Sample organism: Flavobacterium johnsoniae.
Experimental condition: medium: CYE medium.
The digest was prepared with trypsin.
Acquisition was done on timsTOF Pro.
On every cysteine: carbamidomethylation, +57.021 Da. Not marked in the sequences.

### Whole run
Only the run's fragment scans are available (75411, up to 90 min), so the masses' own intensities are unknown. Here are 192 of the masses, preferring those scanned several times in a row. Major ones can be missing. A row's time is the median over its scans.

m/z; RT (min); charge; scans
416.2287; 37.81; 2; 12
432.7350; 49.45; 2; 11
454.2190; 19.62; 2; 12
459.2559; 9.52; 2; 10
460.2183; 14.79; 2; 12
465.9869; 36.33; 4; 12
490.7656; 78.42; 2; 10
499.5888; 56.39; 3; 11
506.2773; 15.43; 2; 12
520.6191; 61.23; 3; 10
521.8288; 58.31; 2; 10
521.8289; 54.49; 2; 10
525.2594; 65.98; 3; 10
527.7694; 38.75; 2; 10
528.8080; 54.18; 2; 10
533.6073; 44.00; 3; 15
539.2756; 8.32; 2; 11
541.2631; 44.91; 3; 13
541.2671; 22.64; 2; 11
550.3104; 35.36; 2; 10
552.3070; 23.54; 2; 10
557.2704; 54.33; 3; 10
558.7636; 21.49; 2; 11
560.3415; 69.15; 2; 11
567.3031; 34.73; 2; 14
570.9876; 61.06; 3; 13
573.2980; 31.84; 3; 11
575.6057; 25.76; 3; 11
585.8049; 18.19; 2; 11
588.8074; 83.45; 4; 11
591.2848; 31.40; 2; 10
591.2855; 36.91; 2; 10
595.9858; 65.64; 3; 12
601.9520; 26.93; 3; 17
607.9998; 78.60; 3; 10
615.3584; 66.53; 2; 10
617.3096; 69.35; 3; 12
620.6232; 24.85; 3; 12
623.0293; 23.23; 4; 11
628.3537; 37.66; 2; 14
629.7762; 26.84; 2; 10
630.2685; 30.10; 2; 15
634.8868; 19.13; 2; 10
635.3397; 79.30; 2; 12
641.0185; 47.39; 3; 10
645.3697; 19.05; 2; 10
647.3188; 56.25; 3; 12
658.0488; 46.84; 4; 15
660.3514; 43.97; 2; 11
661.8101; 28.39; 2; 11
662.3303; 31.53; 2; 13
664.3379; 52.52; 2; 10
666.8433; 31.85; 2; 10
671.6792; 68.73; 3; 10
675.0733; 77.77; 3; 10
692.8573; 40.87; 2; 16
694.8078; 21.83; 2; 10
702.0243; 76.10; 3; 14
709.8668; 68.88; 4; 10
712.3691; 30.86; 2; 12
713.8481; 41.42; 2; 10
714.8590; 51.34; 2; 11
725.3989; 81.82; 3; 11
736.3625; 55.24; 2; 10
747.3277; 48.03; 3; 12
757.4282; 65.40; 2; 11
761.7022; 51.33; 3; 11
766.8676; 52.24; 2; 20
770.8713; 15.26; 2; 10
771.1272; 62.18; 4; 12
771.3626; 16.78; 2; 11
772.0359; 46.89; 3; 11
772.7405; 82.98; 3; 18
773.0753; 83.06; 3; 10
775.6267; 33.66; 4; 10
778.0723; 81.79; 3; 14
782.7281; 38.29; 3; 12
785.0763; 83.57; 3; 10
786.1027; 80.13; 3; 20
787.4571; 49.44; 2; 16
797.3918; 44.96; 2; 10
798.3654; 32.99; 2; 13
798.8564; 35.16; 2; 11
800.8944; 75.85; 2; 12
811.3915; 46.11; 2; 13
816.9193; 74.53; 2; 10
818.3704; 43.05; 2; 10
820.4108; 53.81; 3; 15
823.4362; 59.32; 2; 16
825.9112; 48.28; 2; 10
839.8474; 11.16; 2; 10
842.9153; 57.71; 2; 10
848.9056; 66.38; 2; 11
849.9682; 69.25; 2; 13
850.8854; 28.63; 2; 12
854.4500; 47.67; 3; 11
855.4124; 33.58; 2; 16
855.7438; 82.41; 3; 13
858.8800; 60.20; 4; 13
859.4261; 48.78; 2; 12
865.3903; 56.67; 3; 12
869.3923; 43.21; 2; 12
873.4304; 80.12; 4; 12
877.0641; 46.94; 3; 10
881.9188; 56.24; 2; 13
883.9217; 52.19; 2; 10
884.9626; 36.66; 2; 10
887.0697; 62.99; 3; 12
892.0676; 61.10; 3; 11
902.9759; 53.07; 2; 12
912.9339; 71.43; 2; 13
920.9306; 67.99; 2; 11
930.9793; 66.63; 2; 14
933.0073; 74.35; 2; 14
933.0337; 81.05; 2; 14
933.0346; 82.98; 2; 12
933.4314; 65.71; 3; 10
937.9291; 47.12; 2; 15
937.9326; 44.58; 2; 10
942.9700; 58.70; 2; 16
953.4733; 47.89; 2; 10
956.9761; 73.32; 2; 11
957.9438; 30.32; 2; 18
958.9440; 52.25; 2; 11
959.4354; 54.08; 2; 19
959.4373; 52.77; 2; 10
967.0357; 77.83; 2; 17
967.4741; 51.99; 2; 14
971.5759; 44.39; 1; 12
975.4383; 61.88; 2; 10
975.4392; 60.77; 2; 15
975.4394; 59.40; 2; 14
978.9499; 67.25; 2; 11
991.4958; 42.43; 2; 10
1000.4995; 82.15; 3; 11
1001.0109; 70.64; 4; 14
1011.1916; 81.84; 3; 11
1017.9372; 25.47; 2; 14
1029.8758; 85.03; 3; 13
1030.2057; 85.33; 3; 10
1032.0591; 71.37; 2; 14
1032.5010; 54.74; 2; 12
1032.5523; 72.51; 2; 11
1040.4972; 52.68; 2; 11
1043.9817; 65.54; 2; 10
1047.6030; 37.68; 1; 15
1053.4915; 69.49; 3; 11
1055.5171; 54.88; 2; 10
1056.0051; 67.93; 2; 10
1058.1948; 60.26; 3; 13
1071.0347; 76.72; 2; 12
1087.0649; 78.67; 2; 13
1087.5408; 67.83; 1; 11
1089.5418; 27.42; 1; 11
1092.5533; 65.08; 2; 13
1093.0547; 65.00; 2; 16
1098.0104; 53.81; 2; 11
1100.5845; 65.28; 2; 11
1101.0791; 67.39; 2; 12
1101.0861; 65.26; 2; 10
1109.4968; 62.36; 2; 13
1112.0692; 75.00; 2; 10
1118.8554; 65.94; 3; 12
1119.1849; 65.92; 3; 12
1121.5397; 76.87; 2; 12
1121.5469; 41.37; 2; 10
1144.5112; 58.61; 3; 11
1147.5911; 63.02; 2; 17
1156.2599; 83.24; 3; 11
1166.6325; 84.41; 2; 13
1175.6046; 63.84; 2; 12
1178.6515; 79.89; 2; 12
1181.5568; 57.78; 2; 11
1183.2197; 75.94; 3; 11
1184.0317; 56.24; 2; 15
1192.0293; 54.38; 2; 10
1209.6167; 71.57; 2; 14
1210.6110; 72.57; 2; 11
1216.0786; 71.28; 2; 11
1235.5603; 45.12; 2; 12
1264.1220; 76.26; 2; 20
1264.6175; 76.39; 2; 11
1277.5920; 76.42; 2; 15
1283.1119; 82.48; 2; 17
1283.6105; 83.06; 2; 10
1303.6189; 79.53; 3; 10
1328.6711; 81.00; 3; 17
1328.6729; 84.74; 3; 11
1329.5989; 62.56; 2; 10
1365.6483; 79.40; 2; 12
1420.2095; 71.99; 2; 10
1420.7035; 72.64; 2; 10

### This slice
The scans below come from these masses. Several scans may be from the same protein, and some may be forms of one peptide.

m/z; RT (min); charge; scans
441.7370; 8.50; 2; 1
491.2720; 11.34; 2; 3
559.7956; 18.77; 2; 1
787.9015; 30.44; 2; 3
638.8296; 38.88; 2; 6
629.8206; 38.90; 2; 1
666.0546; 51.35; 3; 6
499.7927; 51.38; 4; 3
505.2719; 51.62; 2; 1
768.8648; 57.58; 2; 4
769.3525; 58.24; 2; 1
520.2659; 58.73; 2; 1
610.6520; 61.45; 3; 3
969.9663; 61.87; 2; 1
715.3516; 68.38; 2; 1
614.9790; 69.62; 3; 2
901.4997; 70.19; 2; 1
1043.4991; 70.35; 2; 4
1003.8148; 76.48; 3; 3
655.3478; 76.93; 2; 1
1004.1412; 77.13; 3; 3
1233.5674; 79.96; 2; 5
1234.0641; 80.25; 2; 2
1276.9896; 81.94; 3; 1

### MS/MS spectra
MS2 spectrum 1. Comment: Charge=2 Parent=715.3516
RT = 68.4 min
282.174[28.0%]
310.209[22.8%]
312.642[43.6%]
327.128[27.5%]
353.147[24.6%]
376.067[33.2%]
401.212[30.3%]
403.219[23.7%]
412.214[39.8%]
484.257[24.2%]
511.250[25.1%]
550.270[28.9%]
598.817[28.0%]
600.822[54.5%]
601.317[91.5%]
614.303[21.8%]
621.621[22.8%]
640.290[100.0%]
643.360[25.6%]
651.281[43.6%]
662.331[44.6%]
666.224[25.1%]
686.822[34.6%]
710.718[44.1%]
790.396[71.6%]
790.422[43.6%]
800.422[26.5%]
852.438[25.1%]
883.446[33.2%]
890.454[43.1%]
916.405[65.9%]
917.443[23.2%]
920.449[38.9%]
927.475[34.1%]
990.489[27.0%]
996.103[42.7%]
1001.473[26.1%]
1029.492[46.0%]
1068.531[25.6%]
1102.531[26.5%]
Peaks accounted for: y3 401.212; y6 790.396; y8 990.489; y10(2+) 600.822; b4 327.128; b6 511.250; b7 640.290; b9 916.405; b10 1029.492
Shortlist: {"DGGPIAEFEIPER": "99%"}
From: DUF3037 domain-containing protein (SAMN05444388_105311, A0A1M5PBC6)

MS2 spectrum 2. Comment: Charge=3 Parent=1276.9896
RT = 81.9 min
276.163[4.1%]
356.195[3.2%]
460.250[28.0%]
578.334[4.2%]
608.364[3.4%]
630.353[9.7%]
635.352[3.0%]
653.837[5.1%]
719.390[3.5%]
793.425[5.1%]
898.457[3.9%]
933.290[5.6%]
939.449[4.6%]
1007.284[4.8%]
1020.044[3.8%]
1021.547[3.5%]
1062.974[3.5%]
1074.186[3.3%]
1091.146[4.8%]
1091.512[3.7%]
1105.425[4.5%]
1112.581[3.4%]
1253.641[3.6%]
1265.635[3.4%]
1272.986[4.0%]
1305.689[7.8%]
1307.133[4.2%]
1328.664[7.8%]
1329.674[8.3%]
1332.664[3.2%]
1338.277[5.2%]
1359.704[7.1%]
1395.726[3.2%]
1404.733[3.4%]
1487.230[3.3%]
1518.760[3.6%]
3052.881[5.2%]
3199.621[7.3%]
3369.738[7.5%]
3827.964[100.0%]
Peaks accounted for: y2 276.163; y4 460.250; y6 630.353; y7 793.425; y9 1021.547; y12 1305.689; b5 635.352; b9 1112.581; b15(2+) 898.457; b23-NH3(2+) 1253.641; b26-NH3(2+) 1395.726; prec 3827.964; GQGL internal 356.195
Shortlist: {"NLFFIYKDAPFDPNIALSTGQGLQGVDIYGLPSTR as its M+1 isotope": "50%", "NLFFIYKDAPFDPNIALSTGQ[Deamidated]GLQGVDIYGLPSTR": "30%"}
A deamidated peptide is hard to tell from a heavier isotope of the unmodified one.
From: SusC-like TonB-dependent receptor (Fjoh_4559, A5FB67), if the peptide is right

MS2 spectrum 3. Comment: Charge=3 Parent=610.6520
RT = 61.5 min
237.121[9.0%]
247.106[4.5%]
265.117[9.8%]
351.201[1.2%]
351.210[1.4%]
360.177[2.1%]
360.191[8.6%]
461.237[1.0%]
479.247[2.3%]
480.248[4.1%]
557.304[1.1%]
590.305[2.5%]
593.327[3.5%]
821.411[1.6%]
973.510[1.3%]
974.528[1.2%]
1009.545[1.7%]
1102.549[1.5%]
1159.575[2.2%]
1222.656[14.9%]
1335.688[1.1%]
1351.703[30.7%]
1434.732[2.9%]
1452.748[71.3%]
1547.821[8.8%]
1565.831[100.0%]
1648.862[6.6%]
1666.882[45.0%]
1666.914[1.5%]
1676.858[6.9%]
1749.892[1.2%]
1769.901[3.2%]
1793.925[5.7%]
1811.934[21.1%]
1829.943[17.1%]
Peaks accounted for: y3 351.201; y4 480.248; y5 593.327; y9 1009.545; y11 1222.656; y12 1351.703; y13 1452.748; y14 1565.831; y15 1666.882; b2 265.117; b4 479.247; b7 821.411; y13-H2O 1434.732; y14-H2O 1547.821; y15-H2O 1648.862; b2-H2O 247.106; b3-H2O 360.191; b4-H2O 461.237; a2 237.121; prec 1829.943
Shortlist: {"YTLTEGRPYGVIEGFK": "99%"}
From: SusC-like TonB-dependent receptor (Fjoh_4559, A5FB67)

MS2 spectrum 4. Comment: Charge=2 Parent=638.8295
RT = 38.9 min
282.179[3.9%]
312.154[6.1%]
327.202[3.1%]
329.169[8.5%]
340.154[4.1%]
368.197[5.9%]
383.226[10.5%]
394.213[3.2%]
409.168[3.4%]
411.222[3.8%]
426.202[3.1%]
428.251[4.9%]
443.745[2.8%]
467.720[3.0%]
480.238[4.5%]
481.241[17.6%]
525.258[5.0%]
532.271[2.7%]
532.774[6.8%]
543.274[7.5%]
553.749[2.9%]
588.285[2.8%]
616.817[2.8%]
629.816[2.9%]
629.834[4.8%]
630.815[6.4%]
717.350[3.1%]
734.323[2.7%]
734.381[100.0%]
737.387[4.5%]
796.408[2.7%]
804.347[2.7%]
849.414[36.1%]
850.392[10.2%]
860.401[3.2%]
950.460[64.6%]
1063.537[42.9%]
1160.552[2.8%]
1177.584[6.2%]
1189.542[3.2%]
Peaks accounted for: y4 481.241; y7 734.381; y8 849.414; y9 950.460; y10 1063.537; y10(2+) 532.271; y11 1177.584; b3 327.202; b4 428.251; b5 543.274; b8 796.408; y7-NH3 717.350; y11-NH3 1160.552; b4-NH3 411.222; b5-H2O 525.258; prec-H2O(2+) 629.816
Shortlist: {"VNLTDPGVNGYK": "99%"}
From: SusC-like TonB-dependent receptor (Fjoh_4559, A5FB67)

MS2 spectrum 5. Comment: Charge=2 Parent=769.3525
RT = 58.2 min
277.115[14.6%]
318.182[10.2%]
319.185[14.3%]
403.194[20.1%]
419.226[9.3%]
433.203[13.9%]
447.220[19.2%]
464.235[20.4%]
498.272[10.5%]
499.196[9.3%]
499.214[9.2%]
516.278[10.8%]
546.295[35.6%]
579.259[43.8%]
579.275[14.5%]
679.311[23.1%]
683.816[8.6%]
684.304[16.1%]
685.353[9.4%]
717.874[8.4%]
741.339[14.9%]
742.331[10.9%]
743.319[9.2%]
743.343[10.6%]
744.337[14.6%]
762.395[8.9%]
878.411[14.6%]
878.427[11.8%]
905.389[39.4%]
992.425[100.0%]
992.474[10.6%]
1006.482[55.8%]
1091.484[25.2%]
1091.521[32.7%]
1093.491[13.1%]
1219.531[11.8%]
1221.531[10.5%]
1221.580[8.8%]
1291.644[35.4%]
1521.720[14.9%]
Peaks accounted for: y4 464.235; y5 579.259; y6 742.331; y7 905.389; y8 992.425; y9 1091.484; y11(2+) 684.304; b3 318.182; b4 447.220; b5 546.295; a4 419.226
Shortlist: {"LGFEVSYYN[Deamidated]SETK": "99%"}
From: SusC-like TonB-dependent receptor (Fjoh_4559, A5FB67)

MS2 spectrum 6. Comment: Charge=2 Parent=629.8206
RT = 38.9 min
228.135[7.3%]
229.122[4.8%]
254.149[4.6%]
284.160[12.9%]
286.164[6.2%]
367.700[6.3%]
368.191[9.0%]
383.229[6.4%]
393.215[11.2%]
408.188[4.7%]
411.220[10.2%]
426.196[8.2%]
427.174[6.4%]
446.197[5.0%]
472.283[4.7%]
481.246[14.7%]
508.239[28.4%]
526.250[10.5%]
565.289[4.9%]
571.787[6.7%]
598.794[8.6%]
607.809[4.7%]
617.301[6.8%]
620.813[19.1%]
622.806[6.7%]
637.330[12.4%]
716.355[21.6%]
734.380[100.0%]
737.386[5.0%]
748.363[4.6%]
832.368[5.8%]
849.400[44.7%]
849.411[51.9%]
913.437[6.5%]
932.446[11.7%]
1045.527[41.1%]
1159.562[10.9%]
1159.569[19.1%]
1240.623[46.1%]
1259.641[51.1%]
Compared with scan 4, this peptide measures about 18.02 Da lighter. Shared peaks include scan 4's y4, y7 and y8. Shifted by that mass: that scan's y9 to 932.446, y10 to 1045.527, y11 to 1159.569.
Peaks accounted for: y4 481.246; y6 637.330; y7 734.380; y7(2+) 367.700; y8 849.411; y9 932.446; y10 1045.527; y11 1159.569; y8-NH3 832.368; y11-NH3(2+) 571.787; b4-NH3 393.215; b5-NH3 508.239; prec-H2O(2+) 620.813; NL internal 228.135; PGV internal 254.149; PGVN internal 368.191; NLT[Dehydrated]D internal 426.196
Shortlist: {"VNLT[Dehydrated]DPGVNGYK": "90%"}
From: SusC-like TonB-dependent receptor (Fjoh_4559, A5FB67)

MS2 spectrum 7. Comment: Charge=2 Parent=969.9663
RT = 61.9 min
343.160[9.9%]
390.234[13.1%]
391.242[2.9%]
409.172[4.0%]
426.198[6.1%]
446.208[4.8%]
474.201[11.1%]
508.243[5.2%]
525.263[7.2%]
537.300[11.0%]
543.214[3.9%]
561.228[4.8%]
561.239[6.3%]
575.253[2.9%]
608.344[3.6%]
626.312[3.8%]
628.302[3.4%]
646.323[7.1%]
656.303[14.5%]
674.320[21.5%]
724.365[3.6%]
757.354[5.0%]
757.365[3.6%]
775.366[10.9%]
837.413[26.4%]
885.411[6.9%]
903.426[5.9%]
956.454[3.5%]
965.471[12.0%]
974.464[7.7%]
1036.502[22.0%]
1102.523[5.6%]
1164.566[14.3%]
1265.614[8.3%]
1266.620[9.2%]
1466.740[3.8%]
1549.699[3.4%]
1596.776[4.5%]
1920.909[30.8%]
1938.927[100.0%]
Peaks accounted for: y4 390.234; y5 537.300; y6 608.344; y8 837.413; y9 965.471; y10 1036.502; y11 1164.566; y12 1265.614; y15 1596.776; b4 343.160; b5 474.201; b6 561.239; b7 674.320; b8 775.366; b9 903.426; b10 974.464; b11 1102.523; b15 1549.699; y14-H2O(2+) 724.365; b7-H2O 656.303; b8-H2O 757.354; b9-H2O 885.411; b10-H2O 956.454; a5 446.208; a7 646.323; prec 1938.927; y12 13C 1266.620
Shortlist: {"GGEVMSLTQAQNDAFGVSK": "99%"}
From: SusC-like TonB-dependent receptor (Fjoh_4559, A5FB67)

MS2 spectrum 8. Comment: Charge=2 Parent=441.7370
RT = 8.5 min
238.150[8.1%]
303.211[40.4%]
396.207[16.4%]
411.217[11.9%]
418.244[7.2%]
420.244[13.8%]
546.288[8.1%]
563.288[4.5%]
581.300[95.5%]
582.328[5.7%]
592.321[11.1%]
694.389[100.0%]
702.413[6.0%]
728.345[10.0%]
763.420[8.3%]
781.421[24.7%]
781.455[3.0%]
Peaks accounted for: y2 303.211; y3 418.244; y4 581.300; y5 694.389; y6 781.421; y4-H2O 563.288; y6-H2O 763.420
Shortlist: {"TSLYDKR": "99%"}
From: SusC-like TonB-dependent receptor (Fjoh_4559, A5FB67)

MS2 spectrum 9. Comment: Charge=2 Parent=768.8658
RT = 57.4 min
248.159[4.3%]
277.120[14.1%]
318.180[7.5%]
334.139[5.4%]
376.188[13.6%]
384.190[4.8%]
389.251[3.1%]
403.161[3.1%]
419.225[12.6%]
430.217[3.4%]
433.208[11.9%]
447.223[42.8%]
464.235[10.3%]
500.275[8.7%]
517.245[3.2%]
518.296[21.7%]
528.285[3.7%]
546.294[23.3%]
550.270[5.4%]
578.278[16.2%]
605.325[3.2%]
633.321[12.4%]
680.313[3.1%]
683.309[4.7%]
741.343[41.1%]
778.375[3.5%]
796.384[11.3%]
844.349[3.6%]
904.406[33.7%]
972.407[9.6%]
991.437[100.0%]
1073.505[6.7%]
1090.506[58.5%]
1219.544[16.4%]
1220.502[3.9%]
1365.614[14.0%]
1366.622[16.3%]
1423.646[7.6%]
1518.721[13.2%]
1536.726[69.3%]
Compared with scan 5, this peptide measures about 0.97 Da lighter. Recurring here: that scan's b3, b4, b5 and y4. Shifted by that mass: scan 5's y5 to 578.278, y6 to 741.343, y7 to 904.406, y8 to 991.437, y9 to 1090.506.
Peaks accounted for: y2 248.159; y4 464.235; y5 578.278; y6 741.343; y7 904.406; y8 991.437; y9 1090.506; y10 1219.544; y11 1366.622; y12 1423.646; b3 318.180; b4 447.223; b5 546.294; b6 633.321; b7 796.384; b9 1073.505; b5-H2O 528.285; b7-H2O 778.375; a5 518.296; a6 605.325; prec 1536.726; FE internal 277.120; GFE internal 334.139; FEV internal 376.188; GFEV internal 433.208
Shortlist: {"LGFEVSYYNSETK": "99%"}
From: SusC-like TonB-dependent receptor (Fjoh_4559, A5FB67)

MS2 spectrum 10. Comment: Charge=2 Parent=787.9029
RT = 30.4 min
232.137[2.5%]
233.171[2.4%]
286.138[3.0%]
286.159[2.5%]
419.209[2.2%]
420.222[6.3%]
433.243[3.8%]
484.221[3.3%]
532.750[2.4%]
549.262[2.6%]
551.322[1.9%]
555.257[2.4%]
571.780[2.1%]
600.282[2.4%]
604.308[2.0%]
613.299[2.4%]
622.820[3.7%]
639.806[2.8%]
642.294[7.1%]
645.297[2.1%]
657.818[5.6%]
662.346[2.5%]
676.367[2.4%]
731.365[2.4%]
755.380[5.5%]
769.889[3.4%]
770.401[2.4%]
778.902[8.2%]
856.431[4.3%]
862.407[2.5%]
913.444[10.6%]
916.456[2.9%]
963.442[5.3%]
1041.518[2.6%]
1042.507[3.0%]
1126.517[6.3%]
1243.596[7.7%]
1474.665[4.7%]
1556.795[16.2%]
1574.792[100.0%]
Peaks accounted for: y2 232.137; y5 555.257; y6 642.294; y7 755.380; y8 856.431; y9 913.444; y10 1041.518; y11(2+) 571.780; y12 1243.596; y13(2+) 657.818; y14(2+) 731.365; b4 433.243; b6 662.346; y12-H2O(2+) 613.299; prec-H2O(2+) 778.902; prec 1574.792
Shortlist: {"IFATTQGTLSHAN[Deamidated]GR": "95%"}
From: SusC-like TonB-dependent receptor (Fjoh_4559, A5FB67)

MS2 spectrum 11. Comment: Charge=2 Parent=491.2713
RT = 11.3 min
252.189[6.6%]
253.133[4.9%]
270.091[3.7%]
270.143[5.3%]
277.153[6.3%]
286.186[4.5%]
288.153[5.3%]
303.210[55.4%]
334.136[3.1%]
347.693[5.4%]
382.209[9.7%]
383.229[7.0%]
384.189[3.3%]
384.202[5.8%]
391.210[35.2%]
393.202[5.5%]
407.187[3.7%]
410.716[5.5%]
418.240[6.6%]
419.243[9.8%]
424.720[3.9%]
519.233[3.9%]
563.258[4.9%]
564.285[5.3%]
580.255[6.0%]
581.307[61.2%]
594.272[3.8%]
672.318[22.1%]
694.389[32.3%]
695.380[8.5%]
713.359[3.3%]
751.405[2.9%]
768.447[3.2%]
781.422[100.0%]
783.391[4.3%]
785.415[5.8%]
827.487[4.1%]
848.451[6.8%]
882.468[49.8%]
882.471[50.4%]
Relative to scan 8, this peptide measures about 99.07 Da heavier. The peaks in common include scan 8's y2, y3, y4, y5 and y6.
Peaks accounted for: y2 303.210; y3 418.240; y4 581.307; y5 694.389; y5(2+) 347.693; y6 781.422; y6(2+) 391.210; y7 882.468; b3 288.153; y2-NH3 286.186; y4-NH3 564.285; y6-H2O(2+) 382.209; b3-H2O 270.143; b4-H2O 383.229; LY internal 277.153
Shortlist: {"VTSLYDKR": "99%"}
From: SusC-like TonB-dependent receptor (Fjoh_4559, A5FB67)

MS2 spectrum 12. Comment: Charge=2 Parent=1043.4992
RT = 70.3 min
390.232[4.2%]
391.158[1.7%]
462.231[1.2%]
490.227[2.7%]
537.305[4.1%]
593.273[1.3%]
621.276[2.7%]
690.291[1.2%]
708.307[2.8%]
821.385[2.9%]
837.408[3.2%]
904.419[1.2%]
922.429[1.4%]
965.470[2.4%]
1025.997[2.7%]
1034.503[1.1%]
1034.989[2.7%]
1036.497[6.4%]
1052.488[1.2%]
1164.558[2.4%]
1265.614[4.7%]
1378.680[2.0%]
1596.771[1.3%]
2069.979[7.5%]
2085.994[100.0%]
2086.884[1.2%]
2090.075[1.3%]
Against scan 7, this peptide measures about 147.07 Da heavier. Shared peaks include scan 7's y4, y5, y8, y9, y10, y11, y12 and y15. Moved by the same mass: that scan's b4 to 490.227 (b5 here), b5 to 621.276 (b6 here), b6 to 708.307 (b7 here), b7 to 821.385 (b8 here), b8 to 922.429 (b9 here).
Peaks accounted for: y4 390.232; y5 537.305; y8 837.408; y9 965.470; y10 1036.497; y11 1164.558; y12 1265.614; y13 1378.680; y15 1596.771; b4 391.158; b5 490.227; b6 621.276; b7 708.307; b8 821.385; b9 922.429; b7-H2O 690.291; b9-H2O 904.419; a5 462.231; a6 593.273; prec-H2O(2+) 1034.503; prec-NH3(2+) 1034.989; prec 2085.994
Shortlist: {"FGGEVMSLTQAQNDAFGVSK": "99%"}
From: SusC-like TonB-dependent receptor (Fjoh_4559, A5FB67)

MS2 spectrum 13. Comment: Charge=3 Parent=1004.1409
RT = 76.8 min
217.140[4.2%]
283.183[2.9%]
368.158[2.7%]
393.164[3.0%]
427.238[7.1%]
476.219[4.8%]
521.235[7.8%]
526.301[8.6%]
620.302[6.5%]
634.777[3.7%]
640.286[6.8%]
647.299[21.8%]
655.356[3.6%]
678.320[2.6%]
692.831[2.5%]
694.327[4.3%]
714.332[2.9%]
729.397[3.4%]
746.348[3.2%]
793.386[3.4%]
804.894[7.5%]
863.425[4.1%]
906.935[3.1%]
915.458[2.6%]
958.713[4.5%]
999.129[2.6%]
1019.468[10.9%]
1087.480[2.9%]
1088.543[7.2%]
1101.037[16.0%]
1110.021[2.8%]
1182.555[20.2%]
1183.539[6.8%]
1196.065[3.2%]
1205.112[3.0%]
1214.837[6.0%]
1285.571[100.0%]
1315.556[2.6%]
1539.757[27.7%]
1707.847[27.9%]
Peaks accounted for: none made
Shortlist: no reliable match

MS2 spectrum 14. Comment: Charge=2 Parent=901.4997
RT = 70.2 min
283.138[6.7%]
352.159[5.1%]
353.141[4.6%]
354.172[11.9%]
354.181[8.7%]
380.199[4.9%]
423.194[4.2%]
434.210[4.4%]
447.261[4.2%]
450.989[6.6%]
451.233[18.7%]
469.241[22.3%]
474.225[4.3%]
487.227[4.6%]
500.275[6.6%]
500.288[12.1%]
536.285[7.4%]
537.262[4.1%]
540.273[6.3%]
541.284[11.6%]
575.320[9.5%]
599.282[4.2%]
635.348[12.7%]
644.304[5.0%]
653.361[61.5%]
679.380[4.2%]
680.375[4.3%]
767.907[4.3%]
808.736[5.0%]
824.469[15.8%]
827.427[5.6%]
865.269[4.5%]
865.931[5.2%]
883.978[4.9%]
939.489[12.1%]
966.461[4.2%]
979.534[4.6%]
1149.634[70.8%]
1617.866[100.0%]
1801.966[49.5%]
Peaks accounted for: y4 500.288; y7 824.469; y8 939.489; y10 1149.634; y10(2+) 575.320; y15 1617.866; b7 653.361; b6-H2O 536.285; b6-NH3 537.262; b7-H2O 635.348; PNASV internal 469.241
Shortlist: {"AIPNASVPIDPNLPRVE": "90%"}
From: Lipoprotein (SAMN05444388_101747, A0A1M5H8S4)

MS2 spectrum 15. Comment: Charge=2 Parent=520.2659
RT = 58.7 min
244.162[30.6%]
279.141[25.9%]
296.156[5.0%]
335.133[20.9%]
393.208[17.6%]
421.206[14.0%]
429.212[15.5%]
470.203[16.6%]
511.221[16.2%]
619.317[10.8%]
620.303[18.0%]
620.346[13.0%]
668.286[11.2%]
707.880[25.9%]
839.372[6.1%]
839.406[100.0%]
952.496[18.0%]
Peaks accounted for: y2 244.162; y5 619.317; y7 839.406; y8 952.496; b4 421.206; a4 393.208; GYN internal 335.133
Shortlist: {"SIGYNFNPK": "98%"}
From: SusC-like TonB-dependent receptor (Fjoh_4559, A5FB67)

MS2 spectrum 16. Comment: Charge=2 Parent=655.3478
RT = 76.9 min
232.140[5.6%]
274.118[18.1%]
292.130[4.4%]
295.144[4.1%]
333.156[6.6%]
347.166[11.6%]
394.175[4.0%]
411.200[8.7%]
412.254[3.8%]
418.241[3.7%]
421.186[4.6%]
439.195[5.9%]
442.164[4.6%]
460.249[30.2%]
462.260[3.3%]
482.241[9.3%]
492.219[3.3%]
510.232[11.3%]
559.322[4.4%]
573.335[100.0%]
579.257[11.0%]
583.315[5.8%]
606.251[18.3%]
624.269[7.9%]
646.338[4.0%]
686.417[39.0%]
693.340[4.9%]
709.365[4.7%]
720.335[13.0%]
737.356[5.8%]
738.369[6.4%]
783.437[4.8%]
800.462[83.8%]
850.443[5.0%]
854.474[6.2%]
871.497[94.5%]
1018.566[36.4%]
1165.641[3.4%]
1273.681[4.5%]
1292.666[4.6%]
Peaks accounted for: y2 232.140; y3 347.166; y4 460.249; y5 573.335; y6 686.417; y7 800.462; y8 871.497; y9 1018.566; y10 1165.641; y10(2+) 583.315; b3 292.130; b4 439.195; b5 510.232; b6 624.269; b7 737.356; b8 850.443; y7-NH3 783.437; y8-NH3 854.474; b3-H2O 274.118; b4-H2O 421.186; b5-H2O 492.219; b7-NH3 720.335; a4 411.200; a5 482.241; a7 709.365; prec-H2O(2+) 646.338; FF internal 295.144; FAN internal 333.156; ANIL internal 412.254
Shortlist: {"GSFFANILIDGR": "99%"}
From: SusC-like TonB-dependent receptor (Fjoh_4559, A5FB67)

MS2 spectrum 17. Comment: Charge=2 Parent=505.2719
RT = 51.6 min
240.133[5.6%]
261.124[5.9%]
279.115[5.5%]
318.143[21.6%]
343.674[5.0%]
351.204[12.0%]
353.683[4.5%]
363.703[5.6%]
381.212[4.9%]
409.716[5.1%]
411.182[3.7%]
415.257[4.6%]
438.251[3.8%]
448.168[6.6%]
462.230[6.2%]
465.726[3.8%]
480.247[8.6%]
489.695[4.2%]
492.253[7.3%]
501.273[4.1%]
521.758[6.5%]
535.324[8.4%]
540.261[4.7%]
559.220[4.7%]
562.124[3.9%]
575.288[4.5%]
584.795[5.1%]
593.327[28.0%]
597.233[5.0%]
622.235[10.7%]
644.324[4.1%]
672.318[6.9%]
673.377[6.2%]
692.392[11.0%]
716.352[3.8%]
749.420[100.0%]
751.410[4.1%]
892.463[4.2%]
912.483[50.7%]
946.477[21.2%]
Against scan 3, the neutral mass is about 820.40 Da lighter. Recurring here: scan 3's y3, y4 and y5.
Peaks accounted for: y3 351.204; y4 480.247; y5 593.327; y6 692.392; y7 749.420; y8 912.483; b2 261.124; b3 318.143; b7 716.352; y4-H2O 462.230
Shortlist: {"PYGVIEGFK": "99%"}
From: SusC-like TonB-dependent receptor (Fjoh_4559, A5FB67)

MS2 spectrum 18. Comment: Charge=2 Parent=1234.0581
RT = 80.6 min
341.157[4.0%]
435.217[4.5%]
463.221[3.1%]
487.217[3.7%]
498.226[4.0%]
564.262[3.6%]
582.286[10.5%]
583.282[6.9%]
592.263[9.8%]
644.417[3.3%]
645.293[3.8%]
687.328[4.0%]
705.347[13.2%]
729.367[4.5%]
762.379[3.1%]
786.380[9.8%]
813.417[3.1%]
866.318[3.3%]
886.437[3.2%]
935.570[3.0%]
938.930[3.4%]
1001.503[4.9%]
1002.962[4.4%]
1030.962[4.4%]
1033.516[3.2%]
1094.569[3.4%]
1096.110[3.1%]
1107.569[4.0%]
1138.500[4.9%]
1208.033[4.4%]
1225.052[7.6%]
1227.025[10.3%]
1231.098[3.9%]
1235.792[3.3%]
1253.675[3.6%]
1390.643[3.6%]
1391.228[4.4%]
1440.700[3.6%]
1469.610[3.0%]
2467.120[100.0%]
Peaks accounted for: none made
Shortlist: none found

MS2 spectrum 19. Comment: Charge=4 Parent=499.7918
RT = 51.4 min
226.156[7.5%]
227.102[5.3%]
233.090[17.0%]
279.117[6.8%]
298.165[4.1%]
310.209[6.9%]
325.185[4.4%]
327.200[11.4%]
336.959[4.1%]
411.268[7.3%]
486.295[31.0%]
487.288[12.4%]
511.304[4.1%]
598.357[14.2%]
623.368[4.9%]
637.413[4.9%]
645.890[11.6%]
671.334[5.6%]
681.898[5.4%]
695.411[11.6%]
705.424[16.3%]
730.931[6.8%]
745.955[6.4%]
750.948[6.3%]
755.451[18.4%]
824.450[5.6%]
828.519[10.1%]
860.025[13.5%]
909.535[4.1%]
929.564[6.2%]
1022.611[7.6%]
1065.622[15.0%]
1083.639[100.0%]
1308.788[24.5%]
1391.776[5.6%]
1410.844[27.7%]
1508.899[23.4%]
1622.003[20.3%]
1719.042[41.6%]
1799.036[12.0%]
Peaks accounted for: y4 486.295; y7 828.519; y8 929.564; y10 1083.639; y12 1308.788; y13(2+) 705.424; y14 1508.899; y15 1622.003; y16 1719.042; y16(2+) 860.025; y10-H2O 1065.622; y12-H2O(2+) 645.890; y14-H2O(2+) 745.955; b6-NH3 671.334; PK internal 226.156; PE internal 227.102; NPL internal 325.185; TPK internal 327.200; PGTTLK internal 598.357
Shortlist: {"YNPLVTPKPGTTLKPELK": "99%"}
From: SusC-like TonB-dependent receptor (Fjoh_4559, A5FB67)

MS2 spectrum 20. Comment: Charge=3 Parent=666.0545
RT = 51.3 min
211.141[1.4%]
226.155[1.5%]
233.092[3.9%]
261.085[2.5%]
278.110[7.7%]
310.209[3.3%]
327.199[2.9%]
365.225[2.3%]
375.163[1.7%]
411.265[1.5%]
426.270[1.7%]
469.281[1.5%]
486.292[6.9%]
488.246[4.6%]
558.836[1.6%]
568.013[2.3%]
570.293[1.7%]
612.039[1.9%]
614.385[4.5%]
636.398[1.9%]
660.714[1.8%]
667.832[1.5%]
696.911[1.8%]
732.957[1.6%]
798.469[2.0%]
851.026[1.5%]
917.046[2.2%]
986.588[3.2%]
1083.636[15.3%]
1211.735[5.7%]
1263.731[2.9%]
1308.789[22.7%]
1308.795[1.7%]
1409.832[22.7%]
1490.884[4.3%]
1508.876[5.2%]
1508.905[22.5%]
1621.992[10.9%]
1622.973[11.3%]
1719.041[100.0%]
Same neutral mass as scan 19, at another charge and at about the same time. The peaks in common include scan 19's y4, y10, y12, y14, y15 and y16.
Peaks accounted for: y4 486.292; y5 614.385; y9 986.588; y10 1083.636; y11 1211.735; y12 1308.789; y13 1409.832; y14 1508.905; y15 1621.992; y16 1719.041; y17(2+) 917.046; b2 278.110; b3 375.163; b4 488.246; y13-NH3(2+) 696.911; y14-H2O 1490.884; y16-H2O(2+) 851.026; b2-NH3 261.085; b5-NH3 570.293; PK internal 226.155; VTPK internal 426.270
Shortlist: {"YNPLVTPKPGTTLKPELK": "99%"}
From: SusC-like TonB-dependent receptor (Fjoh_4559, A5FB67)

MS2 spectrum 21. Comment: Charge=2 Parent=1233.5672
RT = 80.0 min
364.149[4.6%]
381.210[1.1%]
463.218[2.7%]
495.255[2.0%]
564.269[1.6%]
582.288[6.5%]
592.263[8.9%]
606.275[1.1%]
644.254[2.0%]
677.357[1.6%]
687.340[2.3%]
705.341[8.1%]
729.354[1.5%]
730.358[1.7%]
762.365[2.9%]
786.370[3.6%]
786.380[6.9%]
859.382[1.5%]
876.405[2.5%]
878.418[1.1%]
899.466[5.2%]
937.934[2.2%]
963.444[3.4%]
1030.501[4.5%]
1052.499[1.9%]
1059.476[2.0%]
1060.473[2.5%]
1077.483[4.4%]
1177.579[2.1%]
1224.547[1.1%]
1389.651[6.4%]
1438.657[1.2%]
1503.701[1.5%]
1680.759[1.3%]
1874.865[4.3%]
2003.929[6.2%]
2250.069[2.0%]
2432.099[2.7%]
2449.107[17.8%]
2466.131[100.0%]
Peaks accounted for: y3 381.210; y4 495.255; y5 582.288; y6 729.354; y7 786.380; y8 899.466; y9 1030.501; y10 1177.579; y12 1389.651; y13 1503.701; y17 1874.865; y17(2+) 937.934; y18 2003.929; y20 2250.069; b3 364.149; b4 463.218; b5 592.263; b6 705.341; b7 762.365; b8 876.405; b9 963.444; b10 1077.483; b15 1680.759; y5-H2O 564.269; b6-H2O 687.340; b8-NH3 859.382; b10-H2O 1059.476; b10-NH3 1060.473; prec-H2O(2+) 1224.547; prec 2466.131
Shortlist: {"TDFVELGNSNPDFMLGFSNSFK": "99%"}
From: SusC-like TonB-dependent receptor (Fjoh_4559, A5FB67)

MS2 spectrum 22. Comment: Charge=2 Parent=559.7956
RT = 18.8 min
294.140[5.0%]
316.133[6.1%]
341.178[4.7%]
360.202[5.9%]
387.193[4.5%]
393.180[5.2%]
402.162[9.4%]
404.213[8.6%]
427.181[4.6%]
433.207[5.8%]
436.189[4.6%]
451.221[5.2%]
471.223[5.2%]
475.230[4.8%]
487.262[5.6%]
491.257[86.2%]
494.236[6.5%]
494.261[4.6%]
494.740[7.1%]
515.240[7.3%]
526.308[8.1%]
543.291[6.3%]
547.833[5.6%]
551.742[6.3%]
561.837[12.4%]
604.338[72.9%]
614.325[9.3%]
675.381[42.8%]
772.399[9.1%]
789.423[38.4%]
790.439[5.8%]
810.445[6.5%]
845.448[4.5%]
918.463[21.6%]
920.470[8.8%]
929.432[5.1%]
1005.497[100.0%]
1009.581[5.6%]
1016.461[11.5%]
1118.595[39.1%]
Peaks accounted for: y4 491.257; y5 604.338; y6 675.381; y7 789.423; y8 918.463; y9 1005.497; b5 515.240; y3-NH3 387.193; y7-NH3 772.399; y8-NH3(2+) 451.221; y9-NH3(2+) 494.740; b4-NH3 427.181; SENA internal 402.162
Shortlist: {"ISENALSTQR": "99%"}
From: SusC-like TonB-dependent receptor (Fjoh_4559, A5FB67)

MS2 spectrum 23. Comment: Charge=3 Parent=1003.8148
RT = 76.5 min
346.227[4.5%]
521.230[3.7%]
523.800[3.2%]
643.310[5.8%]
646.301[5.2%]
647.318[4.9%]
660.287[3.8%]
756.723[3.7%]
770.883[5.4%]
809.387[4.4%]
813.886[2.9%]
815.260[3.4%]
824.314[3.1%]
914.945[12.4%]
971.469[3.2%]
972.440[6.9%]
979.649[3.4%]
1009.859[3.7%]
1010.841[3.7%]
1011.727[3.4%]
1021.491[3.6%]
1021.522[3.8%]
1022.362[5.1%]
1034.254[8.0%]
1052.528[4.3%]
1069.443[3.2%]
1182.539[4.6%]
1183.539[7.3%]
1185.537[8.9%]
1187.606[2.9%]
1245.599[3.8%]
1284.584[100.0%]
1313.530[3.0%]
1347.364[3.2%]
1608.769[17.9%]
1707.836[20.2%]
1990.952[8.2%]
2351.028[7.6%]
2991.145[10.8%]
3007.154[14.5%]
Peaks accounted for: y8 809.387; y9 972.440; y12 1284.584; y18 1990.952; y19(2+) 1052.528; b5 521.230; b11 1182.539; b15-H2O 1608.769; b16-H2O 1707.836
Shortlist: {"GTYAQVGNDIYPFISVPTNYYPNGSGSK": "90%"}
From: SusC-like TonB-dependent receptor (Fjoh_4559, A5FB67)

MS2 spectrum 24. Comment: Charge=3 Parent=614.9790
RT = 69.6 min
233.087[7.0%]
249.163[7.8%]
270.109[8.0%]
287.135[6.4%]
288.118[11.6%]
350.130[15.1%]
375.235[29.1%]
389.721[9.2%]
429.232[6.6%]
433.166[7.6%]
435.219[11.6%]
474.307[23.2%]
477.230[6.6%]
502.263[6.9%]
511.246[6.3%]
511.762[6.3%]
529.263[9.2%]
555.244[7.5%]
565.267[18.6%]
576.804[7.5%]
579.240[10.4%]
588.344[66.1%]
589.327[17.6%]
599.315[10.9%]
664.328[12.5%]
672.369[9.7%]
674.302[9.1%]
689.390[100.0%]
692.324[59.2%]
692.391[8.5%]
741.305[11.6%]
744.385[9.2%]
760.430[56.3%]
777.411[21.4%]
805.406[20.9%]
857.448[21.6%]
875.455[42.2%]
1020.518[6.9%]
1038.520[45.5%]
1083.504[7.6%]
Peaks accounted for: y3 375.235; y4 474.307; y5 588.344; y6 689.390; y7 760.430; y8 875.455; y9 1038.520; b6 529.263; b7 692.324; b8 805.406; b10 1083.504; y6-NH3 672.369; y8-H2O 857.448; y8-H2O(2+) 429.232; y9-H2O 1020.518; b6-H2O 511.246; a7 664.328; a8 777.411; TGE-H2O internal 270.109; ATN internal 287.135; TGE internal 288.118; YIYD internal 555.244
Shortlist: {"AGITGEYIYDATNVSLR": "99%"}
From: SusC-like TonB-dependent receptor (Fjoh_4559, A5FB67)

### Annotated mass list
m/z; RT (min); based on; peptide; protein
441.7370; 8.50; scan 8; TSLYDKR; SusC-like TonB-dependent receptor (A5FB67)
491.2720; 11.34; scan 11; VTSLYDKR; SusC-like TonB-dependent receptor (A5FB67)
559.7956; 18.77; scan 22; ISENALSTQR; SusC-like TonB-dependent receptor (A5FB67)
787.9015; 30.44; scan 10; IFATTQGTLSHAN[Deamidated]GR; SusC-like TonB-dependent receptor (A5FB67)
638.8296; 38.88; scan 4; VNLTDPGVNGYK; SusC-like TonB-dependent receptor (A5FB67)
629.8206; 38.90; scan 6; VNLT[Dehydrated]DPGVNGYK; SusC-like TonB-dependent receptor (A5FB67)
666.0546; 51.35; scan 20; YNPLVTPKPGTTLKPELK; SusC-like TonB-dependent receptor (A5FB67)
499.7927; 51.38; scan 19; YNPLVTPKPGTTLKPELK; SusC-like TonB-dependent receptor (A5FB67)
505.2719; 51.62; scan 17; PYGVIEGFK; SusC-like TonB-dependent receptor (A5FB67)
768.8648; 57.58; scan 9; LGFEVSYYNSETK; SusC-like TonB-dependent receptor (A5FB67)
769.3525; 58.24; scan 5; LGFEVSYYN[Deamidated]SETK; SusC-like TonB-dependent receptor (A5FB67)
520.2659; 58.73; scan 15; SIGYNFNPK; SusC-like TonB-dependent receptor (A5FB67)
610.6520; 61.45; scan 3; YTLTEGRPYGVIEGFK; SusC-like TonB-dependent receptor (A5FB67)
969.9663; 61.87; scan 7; GGEVMSLTQAQNDAFGVSK; SusC-like TonB-dependent receptor (A5FB67)
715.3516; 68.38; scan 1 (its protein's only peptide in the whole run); DGGPIAEFEIPER; DUF3037 domain-containing protein (A0A1M5PBC6) (rests on one peptide)
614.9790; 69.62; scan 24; AGITGEYIYDATNVSLR; SusC-like TonB-dependent receptor (A5FB67)
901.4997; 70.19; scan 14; AIPNASVPIDPNLPRVE; Lipoprotein (A0A1M5H8S4)
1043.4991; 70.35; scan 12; FGGEVMSLTQAQNDAFGVSK; SusC-like TonB-dependent receptor (A5FB67)
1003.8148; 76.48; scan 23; GTYAQVGNDIYPFISVPTNYYPNGSGSK; SusC-like TonB-dependent receptor (A5FB67)
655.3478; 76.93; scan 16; GSFFANILIDGR; SusC-like TonB-dependent receptor (A5FB67)
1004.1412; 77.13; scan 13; unknown; -
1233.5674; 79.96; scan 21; TDFVELGNSNPDFMLGFSNSFK; SusC-like TonB-dependent receptor (A5FB67)
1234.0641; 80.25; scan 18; unknown; -
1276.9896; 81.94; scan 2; NLFFIYKDAPFDPNIALSTGQGLQGVDIYGLPSTR as its M+1 isotope (only a guess); SusC-like TonB-dependent receptor (A5FB67), if the peptide is right

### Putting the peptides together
- Scans 3, 4, 5, 6, 7, 8, 9, 10, 11, 12, 15, 16, 17, 19, 20, 21, 22, 23 and 24: 16 peptides of SusC-like TonB-dependent receptor (Fjoh_4559, A5FB67). These scans cover residues 469-491, 493-502, 639-684, 700-712, 783-810, 830-851, 853-884, 923-939 and 942-950 of its 1010 residues. Scan 2 may belong here too.